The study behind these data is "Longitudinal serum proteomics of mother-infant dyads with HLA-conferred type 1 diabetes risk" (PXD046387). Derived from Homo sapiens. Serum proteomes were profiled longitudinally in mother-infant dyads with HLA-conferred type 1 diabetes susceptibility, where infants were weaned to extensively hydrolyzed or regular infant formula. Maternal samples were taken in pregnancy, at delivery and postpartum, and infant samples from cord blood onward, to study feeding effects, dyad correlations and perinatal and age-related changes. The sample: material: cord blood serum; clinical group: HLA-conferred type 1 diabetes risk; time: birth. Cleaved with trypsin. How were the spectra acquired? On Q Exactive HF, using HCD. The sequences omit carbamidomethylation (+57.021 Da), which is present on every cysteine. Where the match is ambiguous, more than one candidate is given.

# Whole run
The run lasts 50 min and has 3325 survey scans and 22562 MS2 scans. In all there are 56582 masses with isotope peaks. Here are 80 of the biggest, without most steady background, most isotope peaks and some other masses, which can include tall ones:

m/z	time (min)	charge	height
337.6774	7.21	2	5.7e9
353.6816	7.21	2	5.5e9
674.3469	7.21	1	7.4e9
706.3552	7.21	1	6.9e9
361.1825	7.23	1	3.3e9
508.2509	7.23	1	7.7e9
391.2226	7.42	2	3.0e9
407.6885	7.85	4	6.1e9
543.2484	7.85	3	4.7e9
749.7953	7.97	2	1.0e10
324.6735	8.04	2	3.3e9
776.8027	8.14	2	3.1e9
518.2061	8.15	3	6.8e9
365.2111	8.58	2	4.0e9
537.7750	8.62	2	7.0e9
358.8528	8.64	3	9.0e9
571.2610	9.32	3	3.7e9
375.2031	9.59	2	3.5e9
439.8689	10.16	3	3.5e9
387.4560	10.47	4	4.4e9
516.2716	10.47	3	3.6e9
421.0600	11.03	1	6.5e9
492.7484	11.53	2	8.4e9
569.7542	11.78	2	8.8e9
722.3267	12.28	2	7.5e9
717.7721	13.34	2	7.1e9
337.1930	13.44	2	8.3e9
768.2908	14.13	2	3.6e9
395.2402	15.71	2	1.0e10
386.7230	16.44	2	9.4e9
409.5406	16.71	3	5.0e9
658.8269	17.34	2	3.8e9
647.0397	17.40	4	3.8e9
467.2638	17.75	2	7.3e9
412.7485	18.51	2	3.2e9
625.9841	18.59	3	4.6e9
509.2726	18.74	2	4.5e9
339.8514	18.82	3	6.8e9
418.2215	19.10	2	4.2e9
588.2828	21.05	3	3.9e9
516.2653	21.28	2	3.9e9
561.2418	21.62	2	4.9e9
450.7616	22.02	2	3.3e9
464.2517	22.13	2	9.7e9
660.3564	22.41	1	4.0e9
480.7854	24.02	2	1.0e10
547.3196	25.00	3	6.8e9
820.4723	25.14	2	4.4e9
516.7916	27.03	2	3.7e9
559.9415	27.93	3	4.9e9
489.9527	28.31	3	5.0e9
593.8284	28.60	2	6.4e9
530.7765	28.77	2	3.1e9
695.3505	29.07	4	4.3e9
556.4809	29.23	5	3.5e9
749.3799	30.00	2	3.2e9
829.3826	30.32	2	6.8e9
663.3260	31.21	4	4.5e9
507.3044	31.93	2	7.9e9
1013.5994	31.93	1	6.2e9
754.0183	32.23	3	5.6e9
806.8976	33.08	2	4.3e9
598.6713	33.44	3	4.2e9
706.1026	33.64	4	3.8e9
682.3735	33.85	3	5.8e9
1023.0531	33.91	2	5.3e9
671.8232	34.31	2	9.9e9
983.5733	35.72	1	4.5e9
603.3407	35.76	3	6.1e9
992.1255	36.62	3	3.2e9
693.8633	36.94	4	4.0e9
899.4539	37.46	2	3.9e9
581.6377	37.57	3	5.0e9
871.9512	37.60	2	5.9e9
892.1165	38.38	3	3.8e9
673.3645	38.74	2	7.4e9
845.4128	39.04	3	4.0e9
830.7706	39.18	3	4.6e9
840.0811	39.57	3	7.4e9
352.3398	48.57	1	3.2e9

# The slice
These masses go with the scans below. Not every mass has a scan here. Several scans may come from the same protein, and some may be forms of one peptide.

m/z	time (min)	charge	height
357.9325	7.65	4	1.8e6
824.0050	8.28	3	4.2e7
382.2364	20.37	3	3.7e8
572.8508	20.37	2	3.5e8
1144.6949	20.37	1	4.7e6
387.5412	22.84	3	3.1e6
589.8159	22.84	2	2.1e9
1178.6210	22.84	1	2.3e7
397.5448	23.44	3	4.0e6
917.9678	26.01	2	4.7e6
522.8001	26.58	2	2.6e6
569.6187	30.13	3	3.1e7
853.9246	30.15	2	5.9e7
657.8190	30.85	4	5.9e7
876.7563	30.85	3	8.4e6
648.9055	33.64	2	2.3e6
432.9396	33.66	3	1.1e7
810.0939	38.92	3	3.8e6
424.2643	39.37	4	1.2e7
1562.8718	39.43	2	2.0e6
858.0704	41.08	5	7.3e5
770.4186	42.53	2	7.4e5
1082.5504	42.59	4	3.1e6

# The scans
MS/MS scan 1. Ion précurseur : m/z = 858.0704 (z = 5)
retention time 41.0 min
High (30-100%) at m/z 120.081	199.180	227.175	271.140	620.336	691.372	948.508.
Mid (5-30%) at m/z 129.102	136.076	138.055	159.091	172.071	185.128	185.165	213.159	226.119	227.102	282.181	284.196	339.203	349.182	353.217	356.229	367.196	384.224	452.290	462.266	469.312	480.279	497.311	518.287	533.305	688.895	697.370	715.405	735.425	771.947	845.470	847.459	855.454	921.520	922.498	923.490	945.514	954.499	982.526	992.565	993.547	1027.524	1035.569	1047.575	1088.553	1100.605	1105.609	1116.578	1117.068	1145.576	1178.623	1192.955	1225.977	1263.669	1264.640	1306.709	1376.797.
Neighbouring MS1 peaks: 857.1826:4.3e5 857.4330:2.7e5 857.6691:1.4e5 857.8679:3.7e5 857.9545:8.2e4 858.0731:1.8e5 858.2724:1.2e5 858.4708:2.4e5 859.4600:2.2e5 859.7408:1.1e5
Fragment matches:
  349.182 y3 +SSR
  462.266 y4 +L
  533.305 y5 +A
  620.336 y6 +S
  691.372 y7 +A
  847.459 y9 +GV
  948.508 y10 +T
  1047.575 y11 +V
  1178.623 y12 +M
  1306.709 y13 +K
  1116.578 y21^2+
  227.175 b2 +LL
  284.196 b3 +G
  497.311 b5 +NV
  993.547 b27^3+
  480.279 b5-NH3
  199.180 a2
  469.312 a5
  172.071 internal GN
  185.128 internal LA
  185.165 internal VL-CO
  213.159 internal VL
  227.102 internal PE
  271.140 internal GNV
  384.224 internal LGNV
  120.081 immonium F
  159.091 immonium W
Sequence: LLGNVLVTVLAIHFGKEFTPEVQASWQKMVTGVASALSSR picked at isotope +2 [85%]

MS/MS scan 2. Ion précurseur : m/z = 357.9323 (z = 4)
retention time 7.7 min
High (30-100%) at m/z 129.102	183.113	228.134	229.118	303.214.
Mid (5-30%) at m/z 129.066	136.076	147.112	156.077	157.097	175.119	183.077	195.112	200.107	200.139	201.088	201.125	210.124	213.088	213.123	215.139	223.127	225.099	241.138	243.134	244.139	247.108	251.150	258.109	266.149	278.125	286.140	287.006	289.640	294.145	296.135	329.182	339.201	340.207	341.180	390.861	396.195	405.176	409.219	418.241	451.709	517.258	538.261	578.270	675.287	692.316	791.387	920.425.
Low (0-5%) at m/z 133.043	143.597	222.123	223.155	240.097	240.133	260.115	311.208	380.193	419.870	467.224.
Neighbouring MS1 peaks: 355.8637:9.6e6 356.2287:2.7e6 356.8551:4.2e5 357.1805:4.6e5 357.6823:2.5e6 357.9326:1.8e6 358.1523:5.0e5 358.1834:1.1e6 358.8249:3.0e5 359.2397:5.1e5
Fragment matches:
  175.119 y1 +R
  303.214 y2 +K
  418.241 y3 +D
  578.270 y4 +C
  289.640 y4^2+
  692.316 y5 +N
  791.387 y6 +V
  396.195 y6^2+
  920.425 y7 +E
  517.258 y8^2+ +L
  390.861 y9^3+ +H
  419.870 y10^3+ +S
  143.597 y2-NH3^2+
  675.287 y5-NH3
  451.709 y7-H2O^2+
  240.133 b3-H2O
  133.043 immonium C(cam)
Sequence: VASHLEVNCDKR picked at isotope +1 [99%]

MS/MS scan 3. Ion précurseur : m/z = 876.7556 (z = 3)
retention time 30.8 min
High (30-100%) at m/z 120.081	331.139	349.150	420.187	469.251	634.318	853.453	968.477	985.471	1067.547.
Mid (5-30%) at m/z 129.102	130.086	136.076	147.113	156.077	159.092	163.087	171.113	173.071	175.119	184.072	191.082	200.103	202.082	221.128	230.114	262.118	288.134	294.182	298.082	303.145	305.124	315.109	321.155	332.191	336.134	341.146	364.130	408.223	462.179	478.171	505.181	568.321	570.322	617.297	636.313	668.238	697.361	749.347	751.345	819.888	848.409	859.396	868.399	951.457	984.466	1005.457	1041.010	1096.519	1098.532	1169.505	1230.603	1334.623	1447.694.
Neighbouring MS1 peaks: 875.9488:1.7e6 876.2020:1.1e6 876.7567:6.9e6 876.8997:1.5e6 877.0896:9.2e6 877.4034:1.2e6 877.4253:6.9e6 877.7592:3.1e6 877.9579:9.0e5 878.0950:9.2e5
Fragment matches:
  147.113 y1 +K
  294.182 y2 +F
  408.223 y3 +N
  634.318 y5 +PE
  749.347 y6 +D
  848.409 y7 +V
  985.471 y8 +H
  819.888 y13^2+
  984.466 y16^2+ +SEL
  1041.010 y17^2+ +L
  202.082 b2 +(carb)-GT
  349.150 b3 +F
  420.187 b4 +A
  129.102 y1-H2O
  130.086 y1-NH3
  617.297 y5-NH3
  1096.519 y18-NH3^2+
  184.072 b2-H2O
  331.139 b3-H2O
  859.396 b8-H2O
  321.155 a3
  200.103 internal AQ
  262.118 internal NF
  341.146 internal PEN
  120.081 immonium F
Sequence: (carb)-GTFAQLSELHCDKLHVDPENFK [85%]

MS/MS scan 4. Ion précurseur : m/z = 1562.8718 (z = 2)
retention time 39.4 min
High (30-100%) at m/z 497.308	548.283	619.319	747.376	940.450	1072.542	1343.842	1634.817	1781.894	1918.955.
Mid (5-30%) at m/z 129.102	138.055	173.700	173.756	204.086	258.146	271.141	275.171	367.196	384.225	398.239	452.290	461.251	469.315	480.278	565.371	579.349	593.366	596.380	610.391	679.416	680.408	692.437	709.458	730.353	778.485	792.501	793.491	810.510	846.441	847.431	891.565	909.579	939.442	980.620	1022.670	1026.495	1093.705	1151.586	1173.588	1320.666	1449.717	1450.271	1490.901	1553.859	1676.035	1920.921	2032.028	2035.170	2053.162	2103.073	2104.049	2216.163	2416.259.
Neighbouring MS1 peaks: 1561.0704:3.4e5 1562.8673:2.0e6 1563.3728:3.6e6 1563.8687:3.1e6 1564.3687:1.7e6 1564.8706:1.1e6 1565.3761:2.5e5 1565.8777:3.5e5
Fragment matches:
  275.171 y2 +QK
  461.251 y3 +W
  548.283 y4 +S
  619.319 y5 +A
  747.376 y6 +Q
  846.441 y7 +V
  1072.542 y9 +PE
  1173.588 y10 +T
  1320.666 y11 +F
  1449.717 y12 +E
  1634.817 y14 +GK
  1781.894 y15 +F
  1918.955 y16 +H
  2032.028 y17 +I
  2103.073 y18 +A
  2216.163 y19 +L
  2416.259 y21 +TV
  398.239 b4
  497.308 b5 +V
  610.391 b6 +L
  709.458 b7 +V
  810.510 b8 +T
  909.579 b9 +V
  1022.670 b10 +L
  1093.705 b11 +A
  1343.842 b13 +IH
  1490.901 b14 +F
  1676.035 b16 +GK
  2053.162 b19 +EFT
  129.102 y1-H2O
  258.146 y2-NH3
  730.353 y6-NH3
  480.278 b5-NH3
  593.366 b6-NH3
  692.437 b7-NH3
  792.501 b8-H2O
  793.491 b8-NH3
  891.565 b9-H2O
  2035.170 b19-H2O
  469.315 a5
  1553.859 parent-H2O^2+
  271.141 internal GNV
  384.225 internal LGNV
Sequence: LLGNVLVTVLAIHFGKEFTPEVQASWQK [90%]

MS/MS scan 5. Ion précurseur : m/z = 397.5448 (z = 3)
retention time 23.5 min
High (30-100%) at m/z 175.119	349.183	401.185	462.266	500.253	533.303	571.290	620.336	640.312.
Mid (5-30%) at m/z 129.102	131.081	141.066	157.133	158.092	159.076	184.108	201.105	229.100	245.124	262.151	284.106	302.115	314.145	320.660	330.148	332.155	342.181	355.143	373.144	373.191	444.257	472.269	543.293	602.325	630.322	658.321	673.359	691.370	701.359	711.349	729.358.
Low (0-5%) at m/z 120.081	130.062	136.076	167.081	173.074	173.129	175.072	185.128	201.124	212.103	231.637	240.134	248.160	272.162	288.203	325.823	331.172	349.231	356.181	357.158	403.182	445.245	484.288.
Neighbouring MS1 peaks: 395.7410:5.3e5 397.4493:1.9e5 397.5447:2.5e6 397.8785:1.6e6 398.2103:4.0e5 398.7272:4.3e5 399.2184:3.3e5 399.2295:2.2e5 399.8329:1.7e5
Fragment matches:
  175.119 y1 +R
  262.151 y2 +S
  349.183 y3 +S
  462.266 y4 +L
  231.637 y4^2+
  533.303 y5 +A
  620.336 y6 +S
  691.370 y7 +A
  330.148 b3 +M(ox)VT(-h2o)
  401.185 b4 +A
  500.253 b5 +V
  571.290 b6 +A
  658.321 b7 +S
  729.358 b8 +A
  158.092 y1-NH3
  245.124 y2-NH3
  331.172 y3-H2O
  332.155 y3-NH3
  444.257 y4-H2O
  445.245 y4-NH3
  602.325 y6-H2O
  673.359 y7-H2O
  229.100 b2-H2O
  640.312 b7-H2O
  711.349 b8-H2O
  373.191 a4
  543.293 a6
  131.081 internal AS-CO
  141.066 internal AS-H2O
  157.133 internal AL-CO
  159.076 internal AS
  173.129 internal LS-CO
  175.072 internal SS
  185.128 internal AL
  201.124 internal LS
  272.162 internal SAL
Sequence: M(ox)VT(-h2o)AVASALSSR [75%]

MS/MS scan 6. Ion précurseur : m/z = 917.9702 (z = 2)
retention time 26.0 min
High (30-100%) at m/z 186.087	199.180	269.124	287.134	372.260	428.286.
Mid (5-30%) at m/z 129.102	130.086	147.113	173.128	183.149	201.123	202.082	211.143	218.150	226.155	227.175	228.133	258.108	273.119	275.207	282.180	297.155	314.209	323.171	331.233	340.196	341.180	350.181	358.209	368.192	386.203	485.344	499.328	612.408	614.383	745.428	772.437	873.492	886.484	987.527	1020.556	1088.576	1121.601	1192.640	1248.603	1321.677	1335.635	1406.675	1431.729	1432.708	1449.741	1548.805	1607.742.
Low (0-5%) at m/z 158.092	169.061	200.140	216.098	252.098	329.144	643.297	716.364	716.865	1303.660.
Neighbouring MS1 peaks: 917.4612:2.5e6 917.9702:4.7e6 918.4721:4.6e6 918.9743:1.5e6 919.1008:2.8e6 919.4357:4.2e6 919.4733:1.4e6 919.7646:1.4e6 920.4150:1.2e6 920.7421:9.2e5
Fragment matches:
  147.113 y1 +K
  275.207 y2 +K
  372.260 y3 +P
  485.344 y4 +L
  614.383 y5 +E
  745.428 y6 +M
  873.492 y7 +Q
  1020.556 y8 +F
  1121.601 y9 +T
  1192.640 y10 +A
  1321.677 y11 +E
  1449.741 y12 +Q
  1548.805 y13 +V
  186.087 b2 +AN
  287.134 b3 +T
  386.203 b4 +V
  643.297 b6 +QE
  129.102 y1-H2O
  130.086 y1-NH3
  1303.660 y11-H2O
  1431.729 y12-H2O
  1432.708 y12-NH3
  716.364 y12-H2O^2+
  716.865 y12-NH3^2+
  169.061 b2-NH3
  269.124 b3-H2O
  368.192 b4-H2O
  158.092 a2
  358.209 a4
  173.128 internal TV-CO
  183.149 internal LP-CO
  200.140 internal VQ-CO
  201.123 internal TV
  211.143 internal LP
  216.098 internal NT
  226.155 internal PK
  228.133 internal VQ
  258.108 internal QE
  329.144 internal QEA
Sequence: ANTVQEATFQMELPKK [99%]

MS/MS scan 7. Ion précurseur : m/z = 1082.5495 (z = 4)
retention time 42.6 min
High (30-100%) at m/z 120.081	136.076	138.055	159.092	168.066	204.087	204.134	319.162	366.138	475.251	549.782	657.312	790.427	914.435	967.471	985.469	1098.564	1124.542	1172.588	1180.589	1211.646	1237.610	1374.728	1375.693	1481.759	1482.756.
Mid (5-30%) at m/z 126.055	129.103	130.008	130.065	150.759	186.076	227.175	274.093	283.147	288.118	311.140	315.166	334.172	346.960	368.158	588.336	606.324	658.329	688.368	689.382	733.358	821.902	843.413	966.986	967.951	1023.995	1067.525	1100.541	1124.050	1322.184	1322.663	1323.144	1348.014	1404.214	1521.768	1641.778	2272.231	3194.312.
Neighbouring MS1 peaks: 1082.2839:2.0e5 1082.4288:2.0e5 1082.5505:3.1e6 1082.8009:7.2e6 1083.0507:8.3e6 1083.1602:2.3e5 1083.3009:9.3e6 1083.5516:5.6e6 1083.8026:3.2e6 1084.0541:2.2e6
Fragment matches:
  204.134 y2 +GK
  319.162 y3 +D
  475.251 y5 +GV
  588.336 y6 +L
  689.382 y7 +T
  790.427 y8 +T
  1481.759 y14
  1641.778 y15 +C
  1124.050 y20^2+
  1180.589 y21^2+ +L
  1322.184 y24^2+ +GII
  657.312 b5
  843.413 b6 +W
  914.435 b7 +A
  985.469 b8 +A
  1098.564 b9 +L
  549.782 b9^2+
  1211.646 b10 +L
  606.324 b10^2+
  1374.728 b11 +Y
  1521.768 b12 +F
  129.103 y1-H2O
  967.471 b8-H2O
  227.175 internal LL
  283.147 internal YF-CO
  311.140 internal YF
  315.166 internal LNS
  368.158 internal FYG
  120.081 immonium F
  136.076 immonium Y
  159.092 immonium W
  1124.542 y20^2+ iso1
  1482.756 y14 iso1
Sequence: MFHQIWAALLYFYGIILNSIYQCPEHSQLTTLGVDGK [99%]

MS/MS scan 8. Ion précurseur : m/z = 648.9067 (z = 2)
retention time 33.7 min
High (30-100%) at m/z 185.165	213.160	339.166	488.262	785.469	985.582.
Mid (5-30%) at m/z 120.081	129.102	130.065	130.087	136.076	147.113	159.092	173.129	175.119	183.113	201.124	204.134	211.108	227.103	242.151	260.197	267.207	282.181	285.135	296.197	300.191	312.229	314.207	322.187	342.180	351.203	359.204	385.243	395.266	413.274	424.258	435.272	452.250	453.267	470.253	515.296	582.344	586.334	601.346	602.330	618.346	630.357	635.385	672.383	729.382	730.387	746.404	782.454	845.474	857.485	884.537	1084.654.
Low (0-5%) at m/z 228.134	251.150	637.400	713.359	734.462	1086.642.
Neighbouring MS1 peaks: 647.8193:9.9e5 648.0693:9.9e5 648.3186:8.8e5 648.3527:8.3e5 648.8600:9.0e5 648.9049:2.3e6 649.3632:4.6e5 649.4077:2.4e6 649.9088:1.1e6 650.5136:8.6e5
Fragment matches:
  147.113 y1 +K
  204.134 y2 +G
  351.203 y3 +F
  488.262 y4 +H
  601.346 y5 +I
  672.383 y6 +A
  785.469 y7 +L
  884.537 y8 +V
  985.582 y9 +T
  1084.654 y10 +V
  213.160 b2 +VL
  312.229 b3 +V
  413.274 b4 +T
  129.102 y1-H2O
  130.087 y1-NH3
  470.253 y4-H2O
  395.266 b4-H2O
  185.165 a2
  173.129 internal VT-CO
  183.113 internal VT-H2O
  201.124 internal VT
  251.150 internal IH
  282.181 internal VTV-H2O
  285.135 internal HF
  296.197 internal LVT-H2O
  300.191 internal VTV
  314.207 internal LVT
  322.187 internal AIH
  385.243 internal TVLA
  435.272 internal LAIH
  120.081 immonium F
Sequence: VLVTVLAIHFGK [99%]

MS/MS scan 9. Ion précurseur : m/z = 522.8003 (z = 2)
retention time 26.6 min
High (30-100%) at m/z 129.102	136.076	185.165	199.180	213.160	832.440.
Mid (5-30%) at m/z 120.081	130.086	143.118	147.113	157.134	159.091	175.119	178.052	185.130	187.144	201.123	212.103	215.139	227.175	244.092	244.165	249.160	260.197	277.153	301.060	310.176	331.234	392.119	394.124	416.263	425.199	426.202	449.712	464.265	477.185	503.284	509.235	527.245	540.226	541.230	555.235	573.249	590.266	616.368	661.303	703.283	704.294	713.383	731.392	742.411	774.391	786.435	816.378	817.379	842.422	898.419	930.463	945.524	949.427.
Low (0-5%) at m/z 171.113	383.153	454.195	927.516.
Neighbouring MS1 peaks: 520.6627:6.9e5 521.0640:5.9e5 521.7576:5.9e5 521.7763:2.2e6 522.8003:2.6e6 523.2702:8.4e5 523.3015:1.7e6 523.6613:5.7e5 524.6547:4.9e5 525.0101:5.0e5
Fragment matches:
  147.113 y1 +K
  260.197 y2 +I
  331.234 y3 +A
  503.284 y5 +GD
  616.368 y6 +L
  731.392 y7 +S(fo)
  832.440 y8 +T
  945.524 y9 +L
  213.160 b2 +VL
  129.102 y1-H2O
  130.086 y1-NH3
  713.383 y7-H2O
  927.516 y9-H2O
  464.265 y9-H2O^2+
  185.165 a2
  244.092 internal GDA
Sequence: VLTS(fo)LGDAIK [90%]

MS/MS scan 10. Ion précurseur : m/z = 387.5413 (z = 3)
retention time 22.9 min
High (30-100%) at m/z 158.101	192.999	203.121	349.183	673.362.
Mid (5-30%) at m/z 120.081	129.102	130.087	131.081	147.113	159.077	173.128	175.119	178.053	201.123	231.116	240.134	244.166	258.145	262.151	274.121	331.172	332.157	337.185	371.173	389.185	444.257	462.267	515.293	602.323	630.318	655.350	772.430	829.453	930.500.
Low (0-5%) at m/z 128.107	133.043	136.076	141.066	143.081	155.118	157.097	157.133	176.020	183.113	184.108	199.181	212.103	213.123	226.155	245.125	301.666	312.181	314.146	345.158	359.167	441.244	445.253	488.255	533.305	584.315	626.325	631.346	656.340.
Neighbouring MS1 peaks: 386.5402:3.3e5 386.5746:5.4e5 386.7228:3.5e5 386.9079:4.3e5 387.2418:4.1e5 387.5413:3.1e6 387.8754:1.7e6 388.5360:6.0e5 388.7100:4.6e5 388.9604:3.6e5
Fragment matches:
  175.119 y1 +R
  262.151 y2 +S
  349.183 y3 +S
  462.267 y4 +L
  533.305 y5 +A
  602.323 y6 +S(-h2o)
  301.666 y6^2+
  673.362 y7 +A
  337.185 y7^2+
  772.430 y8 +V
  829.453 y9 +G
  930.500 y10 +T
  515.293 y11^2+ +V
  231.116 b2 +MV
  389.185 b4 +TG
  488.255 b5 +V
  245.125 y2-NH3
  331.172 y3-H2O
  332.157 y3-NH3
  444.257 y4-H2O
  584.315 y6-H2O
  655.350 y7-H2O
  656.340 y7-NH3
  371.173 b4-H2O
  203.121 a2
  129.102 internal GV-CO
  131.081 internal TG-CO
  141.066 internal AS(-h2o)
  157.097 internal GV
  159.077 internal TG
  173.128 internal VT-CO
  183.113 internal VT-H2O
  201.123 internal VT
  212.103 internal AS(-h2o)A
  240.134 internal VAS(-h2o)
  258.145 internal VTG
Sequence: MVTGVAS(-h2o)ALSSR [85%]

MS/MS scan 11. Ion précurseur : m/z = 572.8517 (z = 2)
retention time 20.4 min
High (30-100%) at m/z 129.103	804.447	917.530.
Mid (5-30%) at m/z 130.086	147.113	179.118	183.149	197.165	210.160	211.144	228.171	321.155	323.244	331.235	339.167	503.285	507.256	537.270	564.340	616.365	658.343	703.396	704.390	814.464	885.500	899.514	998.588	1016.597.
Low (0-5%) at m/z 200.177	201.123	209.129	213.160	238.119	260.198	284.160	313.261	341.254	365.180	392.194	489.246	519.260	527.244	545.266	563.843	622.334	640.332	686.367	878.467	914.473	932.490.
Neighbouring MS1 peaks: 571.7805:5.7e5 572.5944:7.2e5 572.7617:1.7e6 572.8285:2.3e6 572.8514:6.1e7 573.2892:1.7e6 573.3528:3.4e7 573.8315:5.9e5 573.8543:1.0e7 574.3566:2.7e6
Relative to scan 9, this peptide measures about 100.10 Da heavier. Shared peaks include scan 9's y1, y2, y3, y5 and y6.
Fragment matches:
  147.113 y1 +K
  260.198 y2 +I
  331.235 y3 +A
  503.285 y5 +GD
  616.365 y6 +L
  703.396 y7 +S
  804.447 y8 +T
  917.530 y9 +L
  1016.597 y10 +V
  228.171 b2 +KV
  341.254 b3 +L
  814.464 b8
  885.500 b9 +A
  998.588 b10 +I
  129.103 y1-H2O
  130.086 y1-NH3
  686.367 y7-NH3
  899.514 y9-H2O
  210.160 b2-H2O
  211.144 b2-NH3
  323.244 b3-H2O
  200.177 a2
  313.261 a3
  563.843 parent-H2O^2+
  564.340 parent-NH3^2+
  201.123 internal SL
  213.160 internal VL
Sequence: KVLTSLGDAIK [99%]

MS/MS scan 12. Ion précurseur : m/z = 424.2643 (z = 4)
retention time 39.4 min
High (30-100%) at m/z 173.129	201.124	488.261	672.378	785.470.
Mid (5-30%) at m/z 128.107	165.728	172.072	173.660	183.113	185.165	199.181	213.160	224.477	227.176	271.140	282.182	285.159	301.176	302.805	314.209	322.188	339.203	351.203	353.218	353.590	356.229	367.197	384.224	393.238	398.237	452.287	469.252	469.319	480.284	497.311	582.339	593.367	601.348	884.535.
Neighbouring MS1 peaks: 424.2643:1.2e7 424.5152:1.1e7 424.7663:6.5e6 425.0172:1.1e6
Against scan 8, the neutral mass is about 397.23 Da heavier. The peaks in common include that scan's y3, y4, y5, y6, y7 and y8.
Fragment matches:
  351.203 y3 +FGK
  488.261 y4 +H
  601.348 y5 +I
  301.176 y5^2+
  672.378 y6 +A
  785.470 y7 +L
  393.238 y7^2+
  884.535 y8 +V
  227.176 b2 +LL
  398.237 b4 +GN
  497.311 b5 +V
  480.284 b5-NH3
  593.367 b6-NH3
  199.181 a2
  172.072 internal GN
  173.129 internal VT-CO
  183.113 internal VT-H2O
  185.165 internal VL-CO
  201.124 internal VT
  213.160 internal VL
  271.140 internal GNV
  314.209 internal LVT
  322.188 internal AIH
  384.224 internal LGNV
Sequence: LLGNVLVTVLAIHFGK [99%]

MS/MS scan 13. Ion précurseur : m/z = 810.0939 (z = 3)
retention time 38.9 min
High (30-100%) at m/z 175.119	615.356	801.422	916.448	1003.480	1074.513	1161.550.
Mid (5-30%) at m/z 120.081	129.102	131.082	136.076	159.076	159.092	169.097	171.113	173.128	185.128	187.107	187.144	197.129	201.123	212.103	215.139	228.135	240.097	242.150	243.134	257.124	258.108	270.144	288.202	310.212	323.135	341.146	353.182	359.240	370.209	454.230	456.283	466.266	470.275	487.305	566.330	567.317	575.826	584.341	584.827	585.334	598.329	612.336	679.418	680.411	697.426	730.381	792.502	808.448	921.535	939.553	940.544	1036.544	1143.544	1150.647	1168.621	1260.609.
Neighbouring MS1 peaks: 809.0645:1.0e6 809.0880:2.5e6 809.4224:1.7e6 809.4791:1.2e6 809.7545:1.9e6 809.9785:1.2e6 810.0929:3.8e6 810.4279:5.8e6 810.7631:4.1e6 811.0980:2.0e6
Fragment matches:
  175.119 y1 +R
  288.202 y2 +L
  359.240 y3 +A
  487.305 y4 +Q
  615.356 y5 +Q
  730.381 y6 +D
  801.422 y7 +A
  916.448 y8 +D
  1003.480 y9 +S
  1074.513 y10 +A
  1161.550 y11 +S
  1260.609 y12 +V
  215.139 b2 +LT
  456.283 b4 +IQ
  584.341 b5 +Q
  697.426 b6 +L
  939.553 b8 +LE
  470.275 y4-NH3
  598.329 y5-NH3
  1143.544 y11-H2O
  197.129 b2-H2O
  310.212 b3-H2O
  566.330 b5-H2O
  567.317 b5-NH3
  679.418 b6-H2O
  792.502 b7-H2O
  921.535 b8-H2O
  1150.647 b10-H2O
  187.144 a2
  131.082 internal SA-CO
  159.076 internal SA
  169.097 internal VS-H2O
  173.128 internal TV-CO
  185.128 internal AL
  187.107 internal VS
  201.123 internal TV
  240.097 internal EQ-H2O
  242.150 internal IQ
  243.134 internal LE
  257.124 internal QQ
  258.108 internal EQ
  370.209 internal IQQ
Sequence: LTIQQLLEQTVSASDADQQALR [99%]

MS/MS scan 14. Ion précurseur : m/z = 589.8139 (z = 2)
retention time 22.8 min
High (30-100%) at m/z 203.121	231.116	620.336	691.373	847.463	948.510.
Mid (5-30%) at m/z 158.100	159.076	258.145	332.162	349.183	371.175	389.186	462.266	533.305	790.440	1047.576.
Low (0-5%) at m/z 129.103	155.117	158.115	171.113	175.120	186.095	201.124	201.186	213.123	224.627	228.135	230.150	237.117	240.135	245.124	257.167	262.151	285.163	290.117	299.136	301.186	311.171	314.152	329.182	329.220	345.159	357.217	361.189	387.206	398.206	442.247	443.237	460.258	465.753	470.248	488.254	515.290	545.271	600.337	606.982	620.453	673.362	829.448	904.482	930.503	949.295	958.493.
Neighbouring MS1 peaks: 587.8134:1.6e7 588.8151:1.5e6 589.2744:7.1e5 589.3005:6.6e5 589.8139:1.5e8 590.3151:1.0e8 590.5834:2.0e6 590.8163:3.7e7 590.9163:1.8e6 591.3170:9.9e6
Relative to scan 10, this peptide measures about 18.01 Da heavier. Shared peaks include scan 10's b2, b4, b5, y1, y2, y3, y4 and y5. Shifted by that mass: that scan's y6 to 620.336, y7 to 691.373, y8 to 790.440, y9 to 847.463, y10 to 948.510.
Fragment matches:
  175.120 y1 +R
  262.151 y2 +S
  349.183 y3 +S
  462.266 y4 +L
  533.305 y5 +A
  620.336 y6 +S
  691.373 y7 +A
  790.440 y8 +V
  847.463 y9 +G
  948.510 y10 +T
  1047.576 y11 +V
  231.116 b2 +MV
  332.162 b3 +T
  389.186 b4 +G
  488.254 b5 +V
  245.124 y2-NH3
  515.290 y5-H2O
  673.362 y7-H2O
  829.448 y9-H2O
  930.503 y10-H2O
  465.753 y10-H2O^2+
  314.152 b3-H2O
  371.175 b4-H2O
  470.248 b5-H2O
  203.121 a2
  361.189 a4
  460.258 a5
  159.076 internal TG
  171.113 internal VA
  201.124 internal VT
  228.135 internal GVA
  240.135 internal VTG-H2O
  258.145 internal VTG
  329.182 internal TGVA
Sequence: MVTGVASALSSR [99%]

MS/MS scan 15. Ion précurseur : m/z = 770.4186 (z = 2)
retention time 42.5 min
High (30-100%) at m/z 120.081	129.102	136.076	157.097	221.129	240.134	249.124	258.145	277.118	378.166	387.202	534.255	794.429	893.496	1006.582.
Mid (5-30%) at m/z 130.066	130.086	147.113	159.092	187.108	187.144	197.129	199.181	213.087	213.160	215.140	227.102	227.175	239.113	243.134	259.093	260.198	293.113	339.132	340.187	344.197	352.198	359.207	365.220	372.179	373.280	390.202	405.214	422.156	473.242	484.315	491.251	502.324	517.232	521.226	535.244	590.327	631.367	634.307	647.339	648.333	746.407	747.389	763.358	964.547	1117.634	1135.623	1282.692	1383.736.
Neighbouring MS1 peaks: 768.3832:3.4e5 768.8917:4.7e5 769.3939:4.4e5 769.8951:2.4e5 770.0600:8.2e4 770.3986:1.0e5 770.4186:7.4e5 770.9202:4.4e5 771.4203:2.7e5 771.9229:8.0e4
Fragment matches:
  147.113 y1 +K
  260.198 y2 +L
  373.280 y3 +L
  502.324 y4 +E
  631.367 y5 +E
  794.429 y6 +Y
  893.496 y7 +V
  1006.582 y8 +L
  1135.623 y9 +E
  1282.692 y10 +F
  1383.736 y11 +T
  157.097 b1 +(carb)-I
  258.145 b2 +T
  405.214 b3 +F
  534.255 b4 +E
  647.339 b5 +L
  746.407 b6 +V
  130.086 y1-NH3
  484.315 y4-H2O
  240.134 b2-H2O
  387.202 b3-H2O
  129.102 a1
  199.181 internal LL-CO
  213.160 internal LV
  215.140 internal EL-CO
  221.129 internal TF-CO
  227.175 internal LL
  243.134 internal EL
  249.124 internal TF
  259.093 internal EE
  277.118 internal FE
  293.113 internal YE
  372.179 internal EEL
  378.166 internal TFE
  390.202 internal FEL
  422.156 internal YEE
  491.251 internal TFEL
  521.226 internal VYEE
  120.081 immonium F
  136.076 immonium Y
Sequence: (carb)-ITFELVYEELLK [90%]

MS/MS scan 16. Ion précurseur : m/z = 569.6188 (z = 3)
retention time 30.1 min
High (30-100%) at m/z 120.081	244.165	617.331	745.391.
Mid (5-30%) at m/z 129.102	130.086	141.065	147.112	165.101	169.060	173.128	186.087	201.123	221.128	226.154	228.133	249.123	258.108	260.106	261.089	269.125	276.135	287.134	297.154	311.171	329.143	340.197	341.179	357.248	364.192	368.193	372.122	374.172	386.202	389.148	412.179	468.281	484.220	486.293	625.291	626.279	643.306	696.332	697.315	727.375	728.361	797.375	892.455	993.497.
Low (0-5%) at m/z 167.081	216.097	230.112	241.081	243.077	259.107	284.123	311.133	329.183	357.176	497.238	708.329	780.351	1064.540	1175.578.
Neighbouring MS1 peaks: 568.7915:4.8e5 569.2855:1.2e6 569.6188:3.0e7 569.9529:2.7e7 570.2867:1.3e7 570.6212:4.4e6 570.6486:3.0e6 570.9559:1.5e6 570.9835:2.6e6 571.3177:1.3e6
Compared with scan 6, this peptide measures about 128.09 Da lighter. The peaks in common include that scan's b2, b3, b4, b6 and y1. Shifted by that mass: scan 6's y3 to 244.165 (y2 here), y4 to 357.248 (y3 here), y5 to 486.293 (y4 here), y6 to 617.331 (y5 here), y7 to 745.391 (y6 here).
Fragment matches:
  147.112 y1 +K
  244.165 y2 +P
  357.248 y3 +L
  486.293 y4 +E
  617.331 y5 +M
  745.391 y6 +Q
  892.455 y7 +F
  993.497 y8 +T
  1064.540 y9 +A
  186.087 b2 +AN
  287.134 b3 +T
  386.202 b4 +V
  643.306 b6 +QE
  129.102 y1-H2O
  130.086 y1-NH3
  226.154 y2-H2O
  468.281 y4-H2O
  727.375 y6-H2O
  728.361 y6-NH3
  364.192 y6-H2O^2+
  1175.578 y10-H2O
  169.060 b2-NH3
  269.125 b3-H2O
  368.193 b4-H2O
  497.238 b5-NH3
  625.291 b6-H2O
  626.279 b6-NH3
  696.332 b7-H2O
  697.315 b7-NH3
  797.375 b8-H2O
  173.128 internal TV-CO
  201.123 internal TV
  216.097 internal NT
  221.128 internal TF-CO
  228.133 internal VQ
  230.112 internal QE-CO
  243.077 internal ME-H2O
  249.123 internal TF
  258.108 internal QE
  260.106 internal QM
  261.089 internal ME
  276.135 internal FQ
  311.133 internal QEA-H2O
  311.171 internal TVQ-H2O
  329.143 internal QEA
  329.183 internal TVQ
  357.176 internal VQE
  374.172 internal MEL
  389.148 internal QME
  120.081 immonium F
Sequence: ANTVQEATFQMELPK [99%]

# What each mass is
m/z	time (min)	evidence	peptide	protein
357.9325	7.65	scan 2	VASHLEVNCDKR picked at isotope +1	GP1BA
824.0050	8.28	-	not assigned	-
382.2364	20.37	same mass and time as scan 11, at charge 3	KVLTSLGDAIK	HBG2 (or a close relative)
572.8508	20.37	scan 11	KVLTSLGDAIK	HBG2 (or a close relative)
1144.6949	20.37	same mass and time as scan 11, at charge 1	KVLTSLGDAIK	HBG2 (or a close relative)
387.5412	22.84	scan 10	MVTGVAS(-h2o)ALSSR	HBG2 (or a close relative)
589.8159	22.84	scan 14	MVTGVASALSSR	HBG2 (or a close relative)
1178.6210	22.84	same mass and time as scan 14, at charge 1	MVTGVASALSSR	HBG2 (or a close relative)
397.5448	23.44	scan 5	M(ox)VT(-h2o)AVASALSSR (uncertain)	HBG1 (or a close relative), if the peptide is right
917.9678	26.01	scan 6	ANTVQEATFQMELPKK	ITIH4
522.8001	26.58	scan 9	VLTS(fo)LGDAIK	HBG2 (or a close relative)
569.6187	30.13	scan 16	ANTVQEATFQMELPK	ITIH4
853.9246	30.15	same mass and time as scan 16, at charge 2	ANTVQEATFQMELPK	ITIH4
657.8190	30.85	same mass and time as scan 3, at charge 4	(carb)-GTFAQLSELHCDKLHVDPENFK	HBG2 (or a close relative)
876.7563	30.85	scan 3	(carb)-GTFAQLSELHCDKLHVDPENFK	HBG2 (or a close relative)
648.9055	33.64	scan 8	VLVTVLAIHFGK	HBG2 (or a close relative)
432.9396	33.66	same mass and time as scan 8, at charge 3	VLVTVLAIHFGK	HBG2 (or a close relative)
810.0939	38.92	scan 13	LTIQQLLEQTVSASDADQQALR	ITIH4
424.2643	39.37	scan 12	LLGNVLVTVLAIHFGK	HBG2 (or a close relative)
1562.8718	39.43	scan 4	LLGNVLVTVLAIHFGKEFTPEVQASWQK	HBG2 (or a close relative)
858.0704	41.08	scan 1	LLGNVLVTVLAIHFGKEFTPEVQASWQKMVTGVASALSSR picked at isotope +2	HBG2 (or a close relative)
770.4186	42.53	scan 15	(carb)-ITFELVYEELLK	ITIH4
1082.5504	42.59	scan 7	MFHQIWAALLYFYGIILNSIYQCPEHSQLTTLGVDGK	APOM

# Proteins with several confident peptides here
- Scans 1, 3, 4, 8, 9, 10, 11, 12 and 14: 8 peptides of Hemoglobin subunit gamma-2 (HBG2, P69892). These scans cover residues 67-77 and 84-145 of its 147 residues. 4 of the peptides could also come from a close relative.
- Scans 6, 13, 15 and 16: 4 peptides of Inter-alpha-trypsin inhibitor heavy chain H4 (ITIH4, Q14624). These scans cover residues 61-76, 140-151 and 551-572 of its 930 residues.